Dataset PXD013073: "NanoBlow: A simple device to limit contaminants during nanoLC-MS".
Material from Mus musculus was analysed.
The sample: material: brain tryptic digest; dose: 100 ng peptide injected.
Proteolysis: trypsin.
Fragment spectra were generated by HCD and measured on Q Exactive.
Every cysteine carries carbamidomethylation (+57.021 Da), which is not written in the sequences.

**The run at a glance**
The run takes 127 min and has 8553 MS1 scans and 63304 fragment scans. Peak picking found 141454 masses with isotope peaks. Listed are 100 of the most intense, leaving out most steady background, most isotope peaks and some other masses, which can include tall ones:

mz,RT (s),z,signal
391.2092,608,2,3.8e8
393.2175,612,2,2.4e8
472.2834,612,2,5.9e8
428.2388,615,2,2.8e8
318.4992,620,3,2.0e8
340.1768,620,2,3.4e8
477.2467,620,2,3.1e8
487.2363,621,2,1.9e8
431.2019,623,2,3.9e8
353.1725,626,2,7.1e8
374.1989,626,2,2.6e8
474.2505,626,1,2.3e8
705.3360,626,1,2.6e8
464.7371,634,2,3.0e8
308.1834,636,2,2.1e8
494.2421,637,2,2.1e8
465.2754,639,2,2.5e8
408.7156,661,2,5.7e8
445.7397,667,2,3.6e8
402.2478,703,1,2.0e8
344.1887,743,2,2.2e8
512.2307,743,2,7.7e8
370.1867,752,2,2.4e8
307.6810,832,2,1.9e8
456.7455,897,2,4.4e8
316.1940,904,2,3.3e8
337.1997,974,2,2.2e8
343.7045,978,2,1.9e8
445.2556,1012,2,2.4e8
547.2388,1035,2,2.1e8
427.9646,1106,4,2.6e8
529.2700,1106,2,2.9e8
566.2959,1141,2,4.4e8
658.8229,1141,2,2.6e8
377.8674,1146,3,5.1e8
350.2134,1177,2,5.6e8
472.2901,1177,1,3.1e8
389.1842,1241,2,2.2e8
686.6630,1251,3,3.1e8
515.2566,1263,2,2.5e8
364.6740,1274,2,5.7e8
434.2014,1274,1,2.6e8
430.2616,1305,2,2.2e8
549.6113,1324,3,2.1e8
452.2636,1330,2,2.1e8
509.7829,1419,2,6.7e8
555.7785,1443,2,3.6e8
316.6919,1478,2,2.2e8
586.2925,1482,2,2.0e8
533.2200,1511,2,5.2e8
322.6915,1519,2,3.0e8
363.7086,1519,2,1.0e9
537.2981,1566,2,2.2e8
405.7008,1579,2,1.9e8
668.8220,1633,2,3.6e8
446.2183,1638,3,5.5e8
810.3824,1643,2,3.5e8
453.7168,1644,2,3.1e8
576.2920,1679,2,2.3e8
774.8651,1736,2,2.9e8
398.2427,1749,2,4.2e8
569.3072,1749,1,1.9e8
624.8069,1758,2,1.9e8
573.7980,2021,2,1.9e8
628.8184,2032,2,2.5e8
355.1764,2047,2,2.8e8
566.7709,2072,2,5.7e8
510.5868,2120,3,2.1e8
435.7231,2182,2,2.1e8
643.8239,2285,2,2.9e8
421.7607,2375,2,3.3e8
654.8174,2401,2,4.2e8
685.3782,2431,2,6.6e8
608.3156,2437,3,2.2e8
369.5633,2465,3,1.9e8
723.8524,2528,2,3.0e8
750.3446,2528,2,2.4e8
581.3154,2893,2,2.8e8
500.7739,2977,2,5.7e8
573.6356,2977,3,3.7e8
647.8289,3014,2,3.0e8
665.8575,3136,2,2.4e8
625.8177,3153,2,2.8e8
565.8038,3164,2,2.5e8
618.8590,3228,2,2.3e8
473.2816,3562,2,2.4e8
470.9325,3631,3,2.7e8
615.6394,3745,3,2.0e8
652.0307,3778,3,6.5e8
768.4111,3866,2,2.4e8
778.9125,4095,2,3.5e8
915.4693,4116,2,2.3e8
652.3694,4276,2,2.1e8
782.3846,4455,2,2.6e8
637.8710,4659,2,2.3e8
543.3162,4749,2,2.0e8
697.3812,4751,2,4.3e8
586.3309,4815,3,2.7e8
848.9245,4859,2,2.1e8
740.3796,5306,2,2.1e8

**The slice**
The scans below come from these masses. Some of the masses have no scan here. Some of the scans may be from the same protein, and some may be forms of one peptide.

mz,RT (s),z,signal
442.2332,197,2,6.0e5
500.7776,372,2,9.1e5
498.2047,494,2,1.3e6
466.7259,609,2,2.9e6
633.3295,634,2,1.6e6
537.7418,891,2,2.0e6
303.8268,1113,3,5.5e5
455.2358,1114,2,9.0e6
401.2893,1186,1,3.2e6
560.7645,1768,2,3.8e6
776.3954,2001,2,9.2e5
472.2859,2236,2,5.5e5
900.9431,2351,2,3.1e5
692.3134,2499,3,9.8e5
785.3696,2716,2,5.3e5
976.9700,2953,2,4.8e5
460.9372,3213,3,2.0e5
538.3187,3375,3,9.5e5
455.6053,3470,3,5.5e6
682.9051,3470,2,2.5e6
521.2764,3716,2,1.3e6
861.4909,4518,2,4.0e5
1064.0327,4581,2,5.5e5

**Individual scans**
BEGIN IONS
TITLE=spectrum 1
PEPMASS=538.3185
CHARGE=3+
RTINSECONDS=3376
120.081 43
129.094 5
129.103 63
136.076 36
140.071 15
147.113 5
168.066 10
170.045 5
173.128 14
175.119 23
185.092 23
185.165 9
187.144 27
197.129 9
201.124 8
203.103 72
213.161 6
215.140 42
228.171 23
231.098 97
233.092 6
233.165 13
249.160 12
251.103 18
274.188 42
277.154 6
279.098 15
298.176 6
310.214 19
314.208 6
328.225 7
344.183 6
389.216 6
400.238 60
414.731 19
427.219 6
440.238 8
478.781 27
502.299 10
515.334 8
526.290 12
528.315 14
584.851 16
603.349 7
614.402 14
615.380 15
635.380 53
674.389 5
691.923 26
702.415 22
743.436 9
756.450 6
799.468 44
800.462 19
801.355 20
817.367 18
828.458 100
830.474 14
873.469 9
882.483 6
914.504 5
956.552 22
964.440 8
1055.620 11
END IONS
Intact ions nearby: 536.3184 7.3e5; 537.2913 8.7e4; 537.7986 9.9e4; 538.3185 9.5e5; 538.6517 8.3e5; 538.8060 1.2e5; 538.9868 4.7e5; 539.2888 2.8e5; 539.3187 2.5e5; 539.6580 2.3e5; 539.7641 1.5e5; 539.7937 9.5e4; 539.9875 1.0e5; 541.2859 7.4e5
Ions assigned:
| m/z | ion |
|---|---|
| 828.458 | y(7) |
| 231.098 | b(2) |
| 203.103 | a(2) |
| 635.380 | y(11) 2+ |
| 478.781 | y(8) 2+ |
| 691.923 | y(12) 2+ |
| 175.119 | y(1) |
| 956.552 | y(8) |
| 414.731 | y(7) 2+ |
| 310.214 | internal-ITI-H2O |
| 584.851 | y(10) 2+ |
| 528.315 | y(9) 2+ |
| 1055.620 | y(9) |
| 328.225 | internal-ITI |
| 603.349 | y(5) |
| 314.208 | internal-TIV |
| 344.183 | b(3) |
| 427.219 | b(4)-H2O |
| 756.450 | y(13) 2+ |
Putative peptide: TEITIVKPQESVLR [99%]

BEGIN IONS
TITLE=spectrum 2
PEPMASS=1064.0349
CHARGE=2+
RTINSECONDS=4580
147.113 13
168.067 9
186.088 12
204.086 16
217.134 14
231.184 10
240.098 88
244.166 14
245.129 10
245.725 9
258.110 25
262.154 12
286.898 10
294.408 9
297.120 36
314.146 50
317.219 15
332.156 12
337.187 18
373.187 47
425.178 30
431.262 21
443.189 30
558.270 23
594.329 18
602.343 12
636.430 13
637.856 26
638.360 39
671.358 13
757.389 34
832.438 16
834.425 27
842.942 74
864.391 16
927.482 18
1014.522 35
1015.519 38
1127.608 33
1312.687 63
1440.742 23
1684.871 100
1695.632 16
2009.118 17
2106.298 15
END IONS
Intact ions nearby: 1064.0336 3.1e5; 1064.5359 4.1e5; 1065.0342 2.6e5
Ions assigned:
| m/z | ion |
|---|---|
| 1684.871 | y(15) |
| 240.098 | b(2)-H2O |
| 842.942 | y(15) 2+ |
| 1312.687 | y(12) |
| 314.146 | internal-QGQ |
| 373.187 | internal-QPF |
| 1015.519 | y(9) iso1 |
| 297.120 | b(3)-H2O |
| 1014.522 | y(9) |
| 757.389 | y(6) |
| 1127.608 | y(10) |
| 443.189 | b(4) |
| 425.178 | b(4)-H2O |
| 834.425 | y(15)-NH3 2+ |
| 258.110 | b(2) |
| 558.270 | internal-PFQGQ |
| 1440.742 | y(13) |
| 431.262 | y(4) |
| 927.482 | y(8) |
| 594.329 | y(5) |
| 317.219 | y(3) |
| 217.134 | internal-PF-CO |
| 147.113 | y(1) |
| 186.088 | internal-QG |
| 245.129 | internal-PF |
Putative peptide: EQGQPFQGQLSGLYYNGLK [99%]

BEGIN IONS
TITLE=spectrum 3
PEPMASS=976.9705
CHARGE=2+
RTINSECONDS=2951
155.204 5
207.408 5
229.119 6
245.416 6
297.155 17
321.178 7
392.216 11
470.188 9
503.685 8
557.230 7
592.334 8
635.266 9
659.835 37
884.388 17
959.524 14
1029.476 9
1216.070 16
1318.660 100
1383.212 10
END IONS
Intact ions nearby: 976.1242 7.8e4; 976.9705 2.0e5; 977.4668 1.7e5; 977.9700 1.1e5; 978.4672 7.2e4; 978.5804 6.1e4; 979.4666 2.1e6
Ions assigned:
| m/z | ion |
|---|---|
| 1318.660 | y(15) |
| 659.835 | y(15) 2+ |
| 392.216 | y(4) |
| 470.188 | b(5)-H2O |
| 635.266 | b(6) |
| 592.334 | y(6) |
| 321.178 | y(3) |
| 229.119 | b(2) |
Putative peptide: VEDGSFPGGGNTGSVSLASSK [90%]

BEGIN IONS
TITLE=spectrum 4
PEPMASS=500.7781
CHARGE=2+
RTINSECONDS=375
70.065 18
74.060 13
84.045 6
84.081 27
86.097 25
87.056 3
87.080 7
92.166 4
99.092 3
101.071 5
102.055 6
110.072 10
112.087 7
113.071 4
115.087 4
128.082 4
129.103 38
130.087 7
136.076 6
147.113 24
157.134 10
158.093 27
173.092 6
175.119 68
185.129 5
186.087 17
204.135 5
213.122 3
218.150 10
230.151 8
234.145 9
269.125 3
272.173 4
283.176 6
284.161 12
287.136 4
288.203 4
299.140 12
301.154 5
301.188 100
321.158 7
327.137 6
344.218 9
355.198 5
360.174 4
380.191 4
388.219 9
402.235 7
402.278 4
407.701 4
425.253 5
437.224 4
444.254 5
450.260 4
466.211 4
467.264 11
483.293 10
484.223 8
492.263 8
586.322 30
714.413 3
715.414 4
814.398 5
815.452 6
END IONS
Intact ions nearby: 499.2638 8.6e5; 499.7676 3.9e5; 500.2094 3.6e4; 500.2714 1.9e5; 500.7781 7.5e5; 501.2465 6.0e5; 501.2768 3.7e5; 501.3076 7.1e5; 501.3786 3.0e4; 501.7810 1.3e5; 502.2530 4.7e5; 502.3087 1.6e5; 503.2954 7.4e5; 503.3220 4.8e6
Ions assigned:
| m/z | ion |
|---|---|
| 301.188 | internal-ATK |
| 129.103 | y(1)-H2O |
| 586.322 | y(6) |
| 158.093 | a(2) |
| 84.081 | immonium K-NH3 |
| 147.113 | y(1) |
| 70.065 | immonium P |
| 186.087 | b(2) |
| 74.060 | immonium T |
| 234.145 | y(2) |
| 492.263 | precursor-NH3 2+ |
| 402.235 | y(4) |
| 130.087 | y(1)-NH3 |
| 815.452 | y(8) |
| 283.176 | internal-ATK-H2O |
| 287.136 | b(3) |
| 87.056 | a(1) |
| 714.413 | y(7) |
| 269.125 | b(3)-H2O |
Putative peptide: NATKPSPASK [99%]

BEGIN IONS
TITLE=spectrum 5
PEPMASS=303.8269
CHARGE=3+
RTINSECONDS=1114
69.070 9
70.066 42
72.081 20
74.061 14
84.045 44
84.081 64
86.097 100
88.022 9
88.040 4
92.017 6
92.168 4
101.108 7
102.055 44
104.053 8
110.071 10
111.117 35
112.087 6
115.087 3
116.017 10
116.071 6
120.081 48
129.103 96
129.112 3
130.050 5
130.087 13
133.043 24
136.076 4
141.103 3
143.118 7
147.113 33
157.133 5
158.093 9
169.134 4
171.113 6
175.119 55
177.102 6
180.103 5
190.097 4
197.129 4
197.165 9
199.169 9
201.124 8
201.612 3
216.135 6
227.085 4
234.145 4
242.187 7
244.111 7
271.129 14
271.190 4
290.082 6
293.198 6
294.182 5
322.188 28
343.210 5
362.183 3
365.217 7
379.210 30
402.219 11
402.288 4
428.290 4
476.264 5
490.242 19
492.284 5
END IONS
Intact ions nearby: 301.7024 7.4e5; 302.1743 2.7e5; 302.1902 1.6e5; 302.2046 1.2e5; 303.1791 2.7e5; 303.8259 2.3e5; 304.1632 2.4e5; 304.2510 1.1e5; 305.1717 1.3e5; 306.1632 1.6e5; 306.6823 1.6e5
Ions assigned:
| m/z | ion |
|---|---|
| 86.097 | immonium L/I |
| 84.081 | immonium K-NH3 |
| 175.119 | y(1) |
| 120.081 | immonium F |
| 84.045 | immonium E-H2O |
| 102.055 | immonium E |
| 379.210 | y(3) |
| 322.188 | y(2) |
| 133.043 | immonium C(cam) |
| 490.242 | y(4)-H2O |
| 402.219 | b(3) |
| 158.093 | y(1)-NH3 |
| 242.187 | b(2) |
| 101.108 | a(1) |
| 112.087 | immonium R-NH3 |
| 129.112 | immonium R |
| 362.183 | y(3)-NH3 |
| 201.612 | b(3) 2+ |
Putative peptide: KICEGFR [99%]

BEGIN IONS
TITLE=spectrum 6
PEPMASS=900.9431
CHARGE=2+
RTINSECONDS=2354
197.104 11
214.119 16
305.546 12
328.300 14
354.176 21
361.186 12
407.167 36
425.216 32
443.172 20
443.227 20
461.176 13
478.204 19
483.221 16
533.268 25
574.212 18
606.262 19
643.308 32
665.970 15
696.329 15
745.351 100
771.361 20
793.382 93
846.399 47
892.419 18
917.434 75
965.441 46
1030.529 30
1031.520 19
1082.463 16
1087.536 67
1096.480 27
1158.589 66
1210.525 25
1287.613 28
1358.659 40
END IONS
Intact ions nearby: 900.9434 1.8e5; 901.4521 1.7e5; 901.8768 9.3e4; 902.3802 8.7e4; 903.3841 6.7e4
Ions assigned:
| m/z | ion |
|---|---|
| 745.351 | y(7) |
| 917.434 | y(9) |
| 1087.536 | y(11) |
| 1158.589 | y(12) |
| 846.399 | y(8) |
| 1358.659 | y(14) |
| 425.216 | b(6)-H2O |
| 643.308 | b(8) |
| 1030.529 | y(10) |
| 1287.613 | y(13) |
| 354.176 | b(5)-H2O |
| 771.361 | b(10) |
| 443.227 | b(6) |
| 892.419 | precursor-NH3 2+ |
| 214.119 | b(3) |
| 696.329 | b(9)-H2O |
| 361.186 | y(3) |
Putative peptide: AAAASAAEAGIATPGTEGER [99%]

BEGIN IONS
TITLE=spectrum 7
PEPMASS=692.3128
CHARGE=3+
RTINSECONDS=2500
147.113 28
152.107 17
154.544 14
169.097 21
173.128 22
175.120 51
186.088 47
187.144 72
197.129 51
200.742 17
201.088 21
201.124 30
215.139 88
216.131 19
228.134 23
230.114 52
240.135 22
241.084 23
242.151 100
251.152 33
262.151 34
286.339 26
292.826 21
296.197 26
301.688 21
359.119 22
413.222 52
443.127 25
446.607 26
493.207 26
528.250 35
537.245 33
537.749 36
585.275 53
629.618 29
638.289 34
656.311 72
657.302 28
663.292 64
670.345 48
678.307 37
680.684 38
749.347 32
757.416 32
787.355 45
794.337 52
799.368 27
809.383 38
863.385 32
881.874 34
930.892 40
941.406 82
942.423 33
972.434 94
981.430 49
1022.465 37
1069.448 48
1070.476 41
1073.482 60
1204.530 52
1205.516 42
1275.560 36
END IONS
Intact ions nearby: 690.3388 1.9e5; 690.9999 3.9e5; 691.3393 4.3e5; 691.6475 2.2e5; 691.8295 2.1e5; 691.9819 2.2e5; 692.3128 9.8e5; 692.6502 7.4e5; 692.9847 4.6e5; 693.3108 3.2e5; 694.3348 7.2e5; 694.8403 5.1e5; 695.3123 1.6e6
Ions assigned:
| m/z | ion |
|---|---|
| 972.434 | y(9) |
| 215.139 | b(2) |
| 187.144 | a(2) |
| 656.311 | y(6) |
| 1073.482 | y(10) |
| 585.275 | y(5) |
| 413.222 | y(3) |
| 1204.530 | y(11) |
| 197.129 | b(2)-H2O |
| 175.120 | y(1) |
| 981.430 | y(18) 2+ |
| 787.355 | y(7) |
| 930.892 | y(17) 2+ |
| 1275.560 | y(12) |
| 537.749 | y(10) 2+ iso1 |
| 528.250 | y(4) |
| 638.289 | y(12) 2+ |
| 537.245 | y(10) 2+ |
| 296.197 | b(3)-H2O |
| 359.119 | internal-DDQ |
Putative peptide: LTVDDQQAMTGQMAGDHTR [99%]
Another precursor seems to contribute: IHVSDQELQSANASVDDSR (3+), giving b(2) 251.152, y(2) 262.151, y(6) 678.307, y(7) 749.347, b(7) 809.383, y(8) 863.385

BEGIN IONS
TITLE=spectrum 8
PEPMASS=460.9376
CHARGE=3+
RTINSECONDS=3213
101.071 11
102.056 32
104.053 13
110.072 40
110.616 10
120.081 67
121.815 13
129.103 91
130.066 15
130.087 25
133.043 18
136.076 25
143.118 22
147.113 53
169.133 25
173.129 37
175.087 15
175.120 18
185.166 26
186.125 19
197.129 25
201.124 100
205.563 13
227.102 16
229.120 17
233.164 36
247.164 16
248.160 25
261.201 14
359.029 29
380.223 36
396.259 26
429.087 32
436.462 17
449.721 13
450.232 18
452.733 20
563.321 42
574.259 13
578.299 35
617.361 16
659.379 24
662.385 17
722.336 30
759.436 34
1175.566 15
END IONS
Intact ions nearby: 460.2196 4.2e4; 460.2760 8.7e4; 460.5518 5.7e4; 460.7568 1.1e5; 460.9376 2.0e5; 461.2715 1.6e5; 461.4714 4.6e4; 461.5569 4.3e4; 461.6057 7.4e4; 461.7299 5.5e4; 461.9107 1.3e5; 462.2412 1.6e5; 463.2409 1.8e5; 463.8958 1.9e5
Ions assigned:
| m/z | ion |
|---|---|
| 129.103 | y(1)-H2O |
| 147.113 | y(1) |
| 563.321 | y(4) |
| 380.223 | y(6) 2+ |
| 759.436 | y(6) |
| 102.056 | immonium E |
| 396.259 | b(4) |
| 130.087 | y(1)-NH3 |
| 248.160 | y(2) |
| 186.125 | b(2) |
| 450.232 | y(3) |
| 662.385 | y(5) |
| 247.164 | b(5) 2+ |
Putative peptide: GKPLPEPVLW[Oxidation]TK [90%]

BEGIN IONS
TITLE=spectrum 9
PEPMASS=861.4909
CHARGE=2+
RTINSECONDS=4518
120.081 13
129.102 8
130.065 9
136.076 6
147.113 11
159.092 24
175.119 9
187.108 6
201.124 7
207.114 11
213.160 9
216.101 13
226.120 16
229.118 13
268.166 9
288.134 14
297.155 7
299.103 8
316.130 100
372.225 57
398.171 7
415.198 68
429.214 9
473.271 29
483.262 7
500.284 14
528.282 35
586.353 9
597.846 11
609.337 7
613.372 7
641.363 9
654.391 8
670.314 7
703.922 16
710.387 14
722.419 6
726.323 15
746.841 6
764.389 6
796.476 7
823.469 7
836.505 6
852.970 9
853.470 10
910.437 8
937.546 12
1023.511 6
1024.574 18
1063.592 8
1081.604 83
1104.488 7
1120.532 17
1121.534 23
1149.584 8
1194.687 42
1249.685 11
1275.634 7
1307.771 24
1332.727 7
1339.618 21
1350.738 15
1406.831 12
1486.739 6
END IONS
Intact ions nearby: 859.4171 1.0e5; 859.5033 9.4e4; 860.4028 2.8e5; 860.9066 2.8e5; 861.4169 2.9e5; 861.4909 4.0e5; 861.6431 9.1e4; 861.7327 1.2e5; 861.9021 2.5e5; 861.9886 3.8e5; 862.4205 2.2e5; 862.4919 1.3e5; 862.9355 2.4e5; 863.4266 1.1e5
Ions assigned:
| m/z | ion |
|---|---|
| 316.130 | b(2) |
| 1081.604 | y(10) |
| 415.198 | b(3) |
| 372.225 | y(3) |
| 1194.687 | y(11) |
| 528.282 | b(4) |
| 473.271 | y(4) |
| 159.092 | immonium W |
| 1307.771 | y(12) |
| 1024.574 | y(9) |
| 703.922 | y(13) 2+ |
| 226.120 | internal-PQ |
| 1350.738 | b(12) |
| 288.134 | a(2) |
| 500.284 | a(4) |
| 229.118 | internal-EV |
| 937.546 | y(8) |
| 1406.831 | y(13) |
| 147.113 | y(1) |
| 1249.685 | b(11) |
| 597.846 | y(11) 2+ |
| 853.470 | precursor-NH3 2+ iso1 |
| 586.353 | y(5) |
| 641.363 | b(5) |
| 213.160 | internal-VL |
| 852.970 | precursor-NH3 2+ |
| 654.391 | y(12) 2+ |
| 1063.592 | y(10)-H2O |
| 129.102 | y(1)-H2O |
| 201.124 | internal-EV-CO |
| 613.372 | a(5) |
| 1332.727 | b(12)-H2O |
| 1023.511 | b(9) |
| 836.505 | y(7) |
Putative peptide: WEVLIGSTHILTPQK [99%]

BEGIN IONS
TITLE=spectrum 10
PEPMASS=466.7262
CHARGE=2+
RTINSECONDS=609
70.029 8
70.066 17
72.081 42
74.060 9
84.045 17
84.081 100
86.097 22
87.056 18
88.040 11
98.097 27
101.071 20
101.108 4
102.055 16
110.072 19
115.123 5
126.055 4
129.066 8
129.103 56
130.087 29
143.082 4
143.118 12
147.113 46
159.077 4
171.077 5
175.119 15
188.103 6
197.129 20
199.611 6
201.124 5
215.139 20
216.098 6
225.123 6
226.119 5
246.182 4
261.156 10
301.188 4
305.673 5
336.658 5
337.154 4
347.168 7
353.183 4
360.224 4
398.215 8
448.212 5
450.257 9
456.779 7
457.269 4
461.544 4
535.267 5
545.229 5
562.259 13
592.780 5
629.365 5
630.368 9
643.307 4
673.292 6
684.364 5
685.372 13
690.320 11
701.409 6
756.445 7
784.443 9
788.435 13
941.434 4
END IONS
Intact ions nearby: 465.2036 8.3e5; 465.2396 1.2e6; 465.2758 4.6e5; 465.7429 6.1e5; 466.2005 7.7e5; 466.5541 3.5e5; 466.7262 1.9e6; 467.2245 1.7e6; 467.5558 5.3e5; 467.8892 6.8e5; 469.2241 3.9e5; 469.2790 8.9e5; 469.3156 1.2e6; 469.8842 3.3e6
Ions assigned:
| m/z | ion |
|---|---|
| 86.097 | immonium L/I |
| 215.139 | a(2) |
| 101.071 | immonium Q |
| 87.056 | immonium N |
| 84.045 | immonium E-H2O |
| 102.055 | a(1) |
| 175.119 | y(1) |
| 562.259 | y(5) |
| 690.320 | y(6) |
| 88.040 | immonium D |
| 74.060 | immonium T |
| 347.168 | y(3) |
| 225.123 | b(2)-H2O |
| 673.292 | y(6)-NH3 |
| 216.098 | y(4)-NH3 2+ |
| 336.658 | y(6)-H2O 2+ |
| 448.212 | y(4) |
| 545.229 | y(5)-NH3 |
| 643.307 | b(6) |
| 353.183 | b(3)-H2O |
Putative peptide: EIQNTGDR [99%]

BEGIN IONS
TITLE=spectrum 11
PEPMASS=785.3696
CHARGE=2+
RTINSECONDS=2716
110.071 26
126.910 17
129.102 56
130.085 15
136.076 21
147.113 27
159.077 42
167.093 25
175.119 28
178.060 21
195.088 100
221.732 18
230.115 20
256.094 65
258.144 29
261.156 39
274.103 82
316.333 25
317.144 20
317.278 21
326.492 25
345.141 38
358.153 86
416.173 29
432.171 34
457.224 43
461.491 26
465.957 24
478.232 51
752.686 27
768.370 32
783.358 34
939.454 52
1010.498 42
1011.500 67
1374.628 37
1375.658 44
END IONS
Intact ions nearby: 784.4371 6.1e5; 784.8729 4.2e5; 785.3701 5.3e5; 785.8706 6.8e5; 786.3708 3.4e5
Ions assigned:
| m/z | ion |
|---|---|
| 274.103 | b(3) |
| 256.094 | b(3)-H2O |
| 129.102 | y(1)-H2O |
| 939.454 | y(8) |
| 478.232 | y(4) |
| 159.077 | b(2) |
| 1010.498 | y(9) |
| 345.141 | b(4) |
| 432.171 | b(5) |
| 258.144 | y(2)-H2O |
| 147.113 | y(1) |
| 136.076 | immonium Y |
| 317.144 | a(4) |
| 130.085 | y(1)-NH3 |
Putative peptide: GTDASQAAQYVAMEK [99%]

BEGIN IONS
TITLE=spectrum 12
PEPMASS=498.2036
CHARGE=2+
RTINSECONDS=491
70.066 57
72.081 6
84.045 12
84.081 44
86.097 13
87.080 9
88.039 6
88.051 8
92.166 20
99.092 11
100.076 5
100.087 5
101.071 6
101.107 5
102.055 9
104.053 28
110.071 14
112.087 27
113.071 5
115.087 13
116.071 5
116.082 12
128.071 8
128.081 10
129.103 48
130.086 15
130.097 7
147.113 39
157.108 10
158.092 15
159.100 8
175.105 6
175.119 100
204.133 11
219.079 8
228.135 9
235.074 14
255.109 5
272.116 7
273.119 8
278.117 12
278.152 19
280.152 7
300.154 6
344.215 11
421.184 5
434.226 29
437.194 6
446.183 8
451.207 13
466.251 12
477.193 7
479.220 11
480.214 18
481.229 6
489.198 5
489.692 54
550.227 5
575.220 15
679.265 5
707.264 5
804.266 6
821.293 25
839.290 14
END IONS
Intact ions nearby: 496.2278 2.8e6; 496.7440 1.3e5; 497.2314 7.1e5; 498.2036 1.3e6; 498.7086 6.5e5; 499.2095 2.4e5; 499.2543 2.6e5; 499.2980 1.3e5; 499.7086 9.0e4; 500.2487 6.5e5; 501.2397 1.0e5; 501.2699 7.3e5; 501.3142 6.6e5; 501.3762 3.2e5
Ions assigned:
| m/z | ion |
|---|---|
| 175.119 | y(1) |
| 489.692 | precursor-NH3 2+ |
| 104.053 | immonium M |
| 112.087 | immonium R-NH3 |
| 821.293 | b(6) |
| 158.092 | y(1)-NH3 |
| 575.220 | b(4) |
| 839.290 | y(6) |
| 84.045 | immonium E-H2O |
| 157.108 | y(1)-H2O |
| 102.055 | immonium E |
| 273.119 | y(2)-NH3 |
| 446.183 | b(3) |
| 88.039 | immonium D |
| 804.266 | b(6)-NH3 |
| 550.227 | y(4) |
| 679.265 | y(5) |
| 421.184 | y(3) |
| 489.198 | precursor-H2O 2+ |
Putative peptide: RCEEMDR [90%]

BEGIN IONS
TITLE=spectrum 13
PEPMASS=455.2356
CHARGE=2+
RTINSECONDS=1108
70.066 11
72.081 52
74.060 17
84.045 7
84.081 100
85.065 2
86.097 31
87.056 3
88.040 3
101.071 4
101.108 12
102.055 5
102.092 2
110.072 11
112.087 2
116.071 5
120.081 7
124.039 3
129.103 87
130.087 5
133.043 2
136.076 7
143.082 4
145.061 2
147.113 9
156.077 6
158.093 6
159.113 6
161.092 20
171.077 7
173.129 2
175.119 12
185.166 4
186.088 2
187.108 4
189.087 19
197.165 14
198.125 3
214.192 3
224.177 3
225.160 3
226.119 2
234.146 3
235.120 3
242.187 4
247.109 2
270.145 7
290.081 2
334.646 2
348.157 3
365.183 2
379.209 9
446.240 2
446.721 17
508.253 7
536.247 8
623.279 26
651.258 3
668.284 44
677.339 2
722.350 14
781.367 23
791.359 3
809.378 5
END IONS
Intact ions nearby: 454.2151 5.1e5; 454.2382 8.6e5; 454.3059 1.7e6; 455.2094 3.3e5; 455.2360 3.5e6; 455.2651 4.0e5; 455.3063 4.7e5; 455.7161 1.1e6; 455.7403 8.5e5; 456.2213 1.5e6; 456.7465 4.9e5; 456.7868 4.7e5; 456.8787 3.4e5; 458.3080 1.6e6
The same neutral mass as scan 5, in a different charge state and at about the same time. The peaks in common include that scan's b(2), y(1) and y(3).
Ions assigned:
| m/z | ion |
|---|---|
| 84.081 | immonium K-NH3 |
| 668.284 | y(5) |
| 86.097 | immonium L/I |
| 781.367 | y(6) |
| 446.721 | precursor-NH3 2+ |
| 175.119 | y(1) |
| 101.108 | a(1) |
| 379.209 | y(3) |
| 508.253 | y(4) |
| 84.045 | immonium E-H2O |
| 120.081 | immonium F |
| 158.093 | y(1)-NH3 |
| 102.055 | immonium E |
| 242.187 | b(2) |
| 224.177 | b(2)-H2O |
| 651.258 | y(5)-NH3 |
| 225.160 | b(2)-NH3 |
| 214.192 | a(2) |
| 112.087 | immonium R-NH3 |
| 334.646 | y(5) 2+ |
| 133.043 | immonium C(cam) |
Putative peptide: KICEGFR [99%]

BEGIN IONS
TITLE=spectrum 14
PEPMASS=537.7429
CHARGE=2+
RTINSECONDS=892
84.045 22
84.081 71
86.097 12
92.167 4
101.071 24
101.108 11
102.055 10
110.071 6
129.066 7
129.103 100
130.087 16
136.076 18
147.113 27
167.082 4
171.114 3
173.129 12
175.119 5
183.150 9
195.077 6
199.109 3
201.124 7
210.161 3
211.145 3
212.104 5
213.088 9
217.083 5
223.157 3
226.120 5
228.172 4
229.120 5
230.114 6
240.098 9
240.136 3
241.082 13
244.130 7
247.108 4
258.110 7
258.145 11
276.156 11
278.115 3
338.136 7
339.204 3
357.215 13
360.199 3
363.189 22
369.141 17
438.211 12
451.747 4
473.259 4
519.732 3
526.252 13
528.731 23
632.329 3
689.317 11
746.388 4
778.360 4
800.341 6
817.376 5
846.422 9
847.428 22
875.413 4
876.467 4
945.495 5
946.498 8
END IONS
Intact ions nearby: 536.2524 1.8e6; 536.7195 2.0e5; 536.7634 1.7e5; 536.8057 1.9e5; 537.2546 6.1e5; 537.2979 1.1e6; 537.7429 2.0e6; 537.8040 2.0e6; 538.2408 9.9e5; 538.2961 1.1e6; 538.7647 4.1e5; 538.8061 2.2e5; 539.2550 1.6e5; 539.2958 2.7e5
Ions assigned:
| m/z | ion |
|---|---|
| 129.103 | y(1)-H2O |
| 84.081 | immonium K-NH3 |
| 147.113 | y(1) |
| 101.071 | a(1) |
| 363.189 | y(3) |
| 84.045 | immonium E-H2O |
| 136.076 | immonium Y |
| 369.141 | b(3)-NH3 |
| 130.087 | y(1)-NH3 |
| 526.252 | y(4) |
| 241.082 | b(2)-NH3 |
| 258.145 | y(2)-H2O |
| 276.156 | y(2) |
| 101.108 | immonium K |
| 689.317 | y(5) |
| 102.055 | immonium E |
| 240.098 | b(2)-H2O |
| 258.110 | b(2) |
| 230.114 | a(2) |
| 800.341 | y(6)-NH3 |
| 817.376 | y(6) |
Putative peptide: QEQYYSEK [99%]

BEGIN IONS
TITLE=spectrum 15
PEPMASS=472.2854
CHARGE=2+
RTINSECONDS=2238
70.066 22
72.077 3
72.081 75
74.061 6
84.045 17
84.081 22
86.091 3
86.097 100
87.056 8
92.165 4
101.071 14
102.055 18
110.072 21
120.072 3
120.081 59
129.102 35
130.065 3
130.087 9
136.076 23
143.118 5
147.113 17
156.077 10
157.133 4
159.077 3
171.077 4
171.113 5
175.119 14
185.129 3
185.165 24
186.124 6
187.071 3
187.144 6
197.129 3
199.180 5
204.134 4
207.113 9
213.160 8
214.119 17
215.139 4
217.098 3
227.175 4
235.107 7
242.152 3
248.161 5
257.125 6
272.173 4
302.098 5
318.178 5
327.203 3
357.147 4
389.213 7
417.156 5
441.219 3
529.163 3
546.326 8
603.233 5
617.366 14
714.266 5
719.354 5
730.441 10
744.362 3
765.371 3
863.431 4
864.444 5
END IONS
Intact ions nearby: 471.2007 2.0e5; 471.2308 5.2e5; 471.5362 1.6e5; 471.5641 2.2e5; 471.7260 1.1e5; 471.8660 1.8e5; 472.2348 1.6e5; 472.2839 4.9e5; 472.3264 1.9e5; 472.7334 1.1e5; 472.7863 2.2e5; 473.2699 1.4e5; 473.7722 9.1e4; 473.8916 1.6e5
Ions assigned:
| m/z | ion |
|---|---|
| 86.097 | immonium L/I |
| 72.081 | immonium V |
| 129.102 | y(1)-H2O |
| 84.081 | immonium K-NH3 |
| 147.113 | y(1) |
| 214.119 | b(3) |
| 84.045 | immonium Q-NH3 |
| 101.071 | immonium Q |
| 617.366 | y(6) |
| 730.441 | y(7) |
| 130.087 | y(1)-NH3 |
| 87.056 | a(2) |
| 546.326 | y(5) |
| 257.125 | internal-AGQ |
| 74.061 | immonium T |
| 186.124 | a(3) |
| 248.161 | y(2) |
| 327.203 | b(4) |
| 242.152 | internal-LAG |
Putative peptide: GGVLAGQLTK [99%]

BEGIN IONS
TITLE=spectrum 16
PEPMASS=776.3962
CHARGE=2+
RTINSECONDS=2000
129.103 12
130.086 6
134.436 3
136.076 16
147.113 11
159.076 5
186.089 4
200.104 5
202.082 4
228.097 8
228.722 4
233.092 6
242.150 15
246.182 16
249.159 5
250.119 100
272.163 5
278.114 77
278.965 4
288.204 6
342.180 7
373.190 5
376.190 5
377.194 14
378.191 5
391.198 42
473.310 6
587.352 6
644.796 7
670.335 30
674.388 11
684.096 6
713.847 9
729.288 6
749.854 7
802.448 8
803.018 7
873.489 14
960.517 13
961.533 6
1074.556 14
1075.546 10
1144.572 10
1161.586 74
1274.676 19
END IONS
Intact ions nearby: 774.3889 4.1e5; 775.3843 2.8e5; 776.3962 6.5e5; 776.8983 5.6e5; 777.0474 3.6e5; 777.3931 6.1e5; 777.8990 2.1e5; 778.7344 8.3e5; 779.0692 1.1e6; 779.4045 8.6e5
Ions assigned:
| m/z | ion |
|---|---|
| 250.119 | a(2) |
| 278.114 | b(2) |
| 1161.586 | y(12) |
| 391.198 | b(3) |
| 1274.676 | y(13) |
| 136.076 | immonium Y |
| 246.182 | y(2) |
| 873.489 | y(9) |
| 1074.556 | y(11) |
| 960.517 | y(10) |
| 129.103 | y(1)-H2O |
| 674.388 | y(7) |
| 147.113 | y(1) |
| 1144.572 | y(12)-NH3 |
| 802.448 | y(8) |
| 342.180 | internal-NGAV |
| 587.352 | y(6) |
| 130.086 | y(1)-NH3 |
| 473.310 | y(5) |
| 200.104 | internal-AQ |
| 373.190 | b(3)-H2O |
| 159.076 | internal-SA |
| 202.082 | internal-SN |
Putative peptide: NYISNSAQSNGAVVK [99%]

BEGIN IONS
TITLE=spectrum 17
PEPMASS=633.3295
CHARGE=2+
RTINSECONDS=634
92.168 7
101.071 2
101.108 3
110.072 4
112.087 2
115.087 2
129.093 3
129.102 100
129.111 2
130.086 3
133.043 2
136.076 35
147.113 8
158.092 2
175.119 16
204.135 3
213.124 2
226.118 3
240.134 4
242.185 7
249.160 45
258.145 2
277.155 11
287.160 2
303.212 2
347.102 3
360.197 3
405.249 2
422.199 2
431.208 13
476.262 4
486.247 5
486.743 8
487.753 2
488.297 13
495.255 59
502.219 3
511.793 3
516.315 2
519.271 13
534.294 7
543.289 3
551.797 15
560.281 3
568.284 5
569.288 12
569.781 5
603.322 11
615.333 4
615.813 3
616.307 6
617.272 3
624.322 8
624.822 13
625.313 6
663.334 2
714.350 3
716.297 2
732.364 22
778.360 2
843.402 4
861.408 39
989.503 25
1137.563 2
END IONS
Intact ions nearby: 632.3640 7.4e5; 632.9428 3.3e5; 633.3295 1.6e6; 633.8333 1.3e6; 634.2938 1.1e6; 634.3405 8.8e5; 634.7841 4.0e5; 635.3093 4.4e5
Ions assigned:
| m/z | ion |
|---|---|
| 129.102 | y(1)-H2O |
| 495.255 | y(8) 2+ |
| 249.160 | a(2) |
| 861.408 | y(7) |
| 136.076 | immonium Y |
| 989.503 | y(8) |
| 732.364 | y(6) |
| 551.797 | y(9) 2+ |
| 431.208 | y(7) 2+ |
| 488.297 | y(4) |
| 624.822 | precursor-NH3 2+ |
| 603.322 | y(5) |
| 277.155 | b(2) |
| 147.113 | y(1) |
| 486.743 | y(8)-NH3 2+ |
| 624.322 | precursor-H2O 2+ |
| 534.294 | b(4) |
| 242.185 | internal-LK |
| 486.247 | y(8)-H2O 2+ |
| 843.402 | y(7)-H2O |
| 240.134 | internal-KE-H2O |
| 560.281 | b(9) 2+ |
| 714.350 | y(6)-H2O |
| 543.289 | y(9)-NH3 2+ |
| 130.086 | y(1)-NH3 |
| 101.108 | immonium K |
| 112.087 | immonium R-NH3 |
| 778.360 | b(6) |
| 405.249 | b(3) |
| 303.212 | y(2) |
| 258.145 | internal-KE |
| 663.334 | b(5) |
| 422.199 | y(7)-H2O 2+ |
Putative peptide: YLKEEDANRK [99%]

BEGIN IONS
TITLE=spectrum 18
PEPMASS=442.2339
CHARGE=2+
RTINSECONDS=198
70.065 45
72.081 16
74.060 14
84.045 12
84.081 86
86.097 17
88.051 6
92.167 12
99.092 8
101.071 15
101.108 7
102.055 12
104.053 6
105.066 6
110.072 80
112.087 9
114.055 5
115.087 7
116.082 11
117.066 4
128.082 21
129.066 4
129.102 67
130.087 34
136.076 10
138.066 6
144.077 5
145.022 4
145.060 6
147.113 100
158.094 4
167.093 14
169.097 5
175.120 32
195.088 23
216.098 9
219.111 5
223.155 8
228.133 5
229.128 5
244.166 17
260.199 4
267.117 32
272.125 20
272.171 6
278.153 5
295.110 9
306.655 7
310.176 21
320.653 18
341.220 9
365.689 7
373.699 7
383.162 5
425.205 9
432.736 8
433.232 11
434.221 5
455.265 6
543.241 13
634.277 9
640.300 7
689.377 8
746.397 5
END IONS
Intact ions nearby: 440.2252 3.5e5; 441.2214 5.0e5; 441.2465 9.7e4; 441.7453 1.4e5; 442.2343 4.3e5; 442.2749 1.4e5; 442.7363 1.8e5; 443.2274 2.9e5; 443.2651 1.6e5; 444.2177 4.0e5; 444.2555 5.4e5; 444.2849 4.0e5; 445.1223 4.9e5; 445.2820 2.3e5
Ions assigned:
| m/z | ion |
|---|---|
| 147.113 | y(1) |
| 84.081 | immonium K-NH3 |
| 110.072 | immonium H |
| 129.102 | y(1)-H2O |
| 70.065 | immonium P |
| 130.087 | y(1)-NH3 |
| 195.088 | b(2) |
| 272.125 | b(6) 2+ |
| 320.653 | b(7) 2+ |
| 244.166 | y(2) |
| 167.093 | a(2) |
| 543.241 | b(6) |
| 433.232 | precursor-H2O 2+ |
| 341.220 | y(3) |
| 689.377 | y(7) |
| 101.108 | immonium K |
| 640.300 | b(7) |
| 373.699 | y(8) 2+ |
| 455.265 | y(5) |
| 746.397 | y(8) |
| 228.133 | y(5) 2+ |
Putative peptide: HGPHGGPPK [99%]

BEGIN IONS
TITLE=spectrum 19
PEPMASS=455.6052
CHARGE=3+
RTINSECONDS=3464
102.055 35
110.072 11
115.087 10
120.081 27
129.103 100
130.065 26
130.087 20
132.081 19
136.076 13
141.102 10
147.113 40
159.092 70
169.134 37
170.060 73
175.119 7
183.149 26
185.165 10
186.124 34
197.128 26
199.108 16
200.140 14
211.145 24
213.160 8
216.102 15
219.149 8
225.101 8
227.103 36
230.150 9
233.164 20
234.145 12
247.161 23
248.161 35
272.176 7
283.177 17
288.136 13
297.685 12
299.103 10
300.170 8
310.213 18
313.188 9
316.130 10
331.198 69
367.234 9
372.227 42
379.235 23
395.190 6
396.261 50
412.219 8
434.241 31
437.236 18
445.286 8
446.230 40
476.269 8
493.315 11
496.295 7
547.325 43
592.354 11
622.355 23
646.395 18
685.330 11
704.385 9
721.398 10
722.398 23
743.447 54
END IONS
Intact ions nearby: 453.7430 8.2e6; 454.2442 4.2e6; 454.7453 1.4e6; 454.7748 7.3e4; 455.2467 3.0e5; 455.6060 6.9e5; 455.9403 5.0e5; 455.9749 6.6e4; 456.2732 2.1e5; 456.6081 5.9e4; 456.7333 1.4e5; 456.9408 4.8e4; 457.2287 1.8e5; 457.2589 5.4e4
Compared with scan 8, the neutral mass is about 16.00 Da lighter. The peaks in common include that scan's b(2), b(4), b(5) 2+, y(1) and y(2). Moved by the same mass, divided by the ion's charge: scan 8's y(3) to 434.241, y(4) to 547.325, y(5) to 646.395, y(6) to 743.447, y(6) 2+ to 372.227.
Ions assigned:
| m/z | ion |
|---|---|
| 129.103 | y(1)-H2O |
| 159.092 | immonium W |
| 743.447 | y(6) |
| 396.261 | b(4) |
| 547.325 | y(4) |
| 372.227 | y(6) 2+ |
| 147.113 | y(1) |
| 248.161 | y(2) |
| 102.055 | immonium E |
| 186.124 | b(2) |
| 434.241 | y(3) |
| 622.355 | b(6) |
| 247.161 | b(5) 2+ |
| 379.235 | b(4)-NH3 |
| 130.087 | y(1)-NH3 |
| 646.395 | y(5) |
| 310.213 | internal-PVL |
| 283.177 | b(3) |
| 493.315 | b(5) |
| 230.150 | y(2)-H2O |
| 476.269 | y(8)-H2O 2+ |
| 496.295 | internal-PVLW |
Putative peptide: GKPLPEPVLWTK [99%]

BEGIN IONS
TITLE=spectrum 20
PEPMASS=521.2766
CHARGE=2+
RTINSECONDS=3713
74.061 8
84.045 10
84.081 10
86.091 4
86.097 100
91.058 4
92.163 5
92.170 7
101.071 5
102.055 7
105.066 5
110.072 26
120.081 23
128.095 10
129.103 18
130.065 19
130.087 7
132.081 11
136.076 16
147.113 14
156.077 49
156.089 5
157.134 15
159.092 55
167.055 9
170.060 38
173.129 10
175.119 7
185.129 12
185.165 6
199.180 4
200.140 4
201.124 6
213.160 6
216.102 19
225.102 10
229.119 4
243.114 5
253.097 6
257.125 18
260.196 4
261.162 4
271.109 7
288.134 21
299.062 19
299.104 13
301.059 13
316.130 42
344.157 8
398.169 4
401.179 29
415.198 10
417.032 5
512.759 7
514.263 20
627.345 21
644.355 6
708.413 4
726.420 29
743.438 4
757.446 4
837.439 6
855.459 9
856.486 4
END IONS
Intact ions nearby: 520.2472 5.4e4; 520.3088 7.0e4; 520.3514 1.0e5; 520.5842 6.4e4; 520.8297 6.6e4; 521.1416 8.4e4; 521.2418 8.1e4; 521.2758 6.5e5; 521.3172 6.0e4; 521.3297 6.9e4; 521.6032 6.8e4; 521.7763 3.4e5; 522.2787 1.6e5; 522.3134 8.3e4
Compared with scan 9, the neutral mass is about 680.43 Da lighter. The peaks in common include that scan's b(2) and b(3). Moved by the same mass: scan 9's y(7) to 156.077 (y(1) here), y(8) to 257.125 (y(2) here), y(10) to 401.179 (y(4) here), y(11) to 514.263 (y(5) here), y(12) to 627.345 (y(6) here).
Ions assigned:
| m/z | ion |
|---|---|
| 86.097 | immonium L/I |
| 159.092 | immonium W |
| 156.077 | y(1) |
| 316.130 | b(2) |
| 401.179 | y(4) |
| 726.420 | y(7) |
| 110.072 | immonium H |
| 627.345 | y(6) |
| 288.134 | a(2) |
| 514.263 | y(5) |
| 257.125 | y(2) |
| 415.198 | b(3) |
| 84.045 | immonium E-H2O |
| 855.459 | y(8) |
| 74.061 | immonium T |
| 344.157 | y(3) |
| 512.759 | precursor-NH3 2+ |
| 102.055 | immonium E |
| 213.160 | internal-VL |
| 201.124 | internal-EV-CO |
| 185.165 | internal-VL-CO |
| 229.119 | internal-EV |
Putative peptide: WEVLIGSTH [99%]

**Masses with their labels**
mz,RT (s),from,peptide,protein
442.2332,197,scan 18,HGPHGGPPK,Iqsec1
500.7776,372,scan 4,NATKPSPASK,Sfxn5
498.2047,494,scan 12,RCEEMDR,Atp6v0a1
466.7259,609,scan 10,EIQNTGDR,Plec
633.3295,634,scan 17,YLKEEDANRK,Cadm2
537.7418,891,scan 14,QEQYYSEK,Plcb1
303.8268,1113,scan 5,KICEGFR,Atp6v0a1
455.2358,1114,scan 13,KICEGFR,Atp6v0a1
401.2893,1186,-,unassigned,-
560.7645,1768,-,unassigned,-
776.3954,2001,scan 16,NYISNSAQSNGAVVK,Nrxn1 (or a close relative)
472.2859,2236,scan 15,GGVLAGQLTK,Acp6
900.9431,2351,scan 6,AAAASAAEAGIATPGTEGER,a variant or close relative of Psmd4
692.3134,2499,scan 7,LTVDDQQAMTGQMAGDHTR,Nrxn1
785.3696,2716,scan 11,GTDASQAAQYVAMEK,Skt
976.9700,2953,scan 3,VEDGSFPGGGNTGSVSLASSK,Enah
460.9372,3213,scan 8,GKPLPEPVLW[Oxidation]TK,Cadm2
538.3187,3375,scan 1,TEITIVKPQESVLR,Septin9
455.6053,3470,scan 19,GKPLPEPVLWTK,Cadm2
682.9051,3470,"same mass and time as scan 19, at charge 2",GKPLPEPVLWTK,Cadm2
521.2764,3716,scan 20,WEVLIGSTH,Stxbp1
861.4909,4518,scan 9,WEVLIGSTHILTPQK,Stxbp1
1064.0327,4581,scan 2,EQGQPFQGQLSGLYYNGLK,Nrxn1

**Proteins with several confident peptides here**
- Scans 2, 7 and 16: 3 peptides of Neurexin-1 (Nrxn1, Q9CS84). These scans cover residues 830-848, 1295-1313 and 1477-1491 of its 1514 residues. 1 of the peptides could also come from a close relative.
- Scans 5, 12 and 13: 2 peptides of V-type proton ATPase 116 kDa subunit a 1 (Atp6v0a1, Q9Z1G4). These scans cover residues 57-63 and 242-248 of its 839 residues.
- Scans 8, 17 and 19: 2 peptides of Cell adhesion molecule 2 (Cadm2, Q8BLQ9). These scans cover residues 171-180 and 252-263 of its 435 residues.
- Scans 9 and 20: 2 peptides of Syntaxin-binding protein 1 (Stxbp1, O08599). These scans cover residues 563-577 of its 594 residues.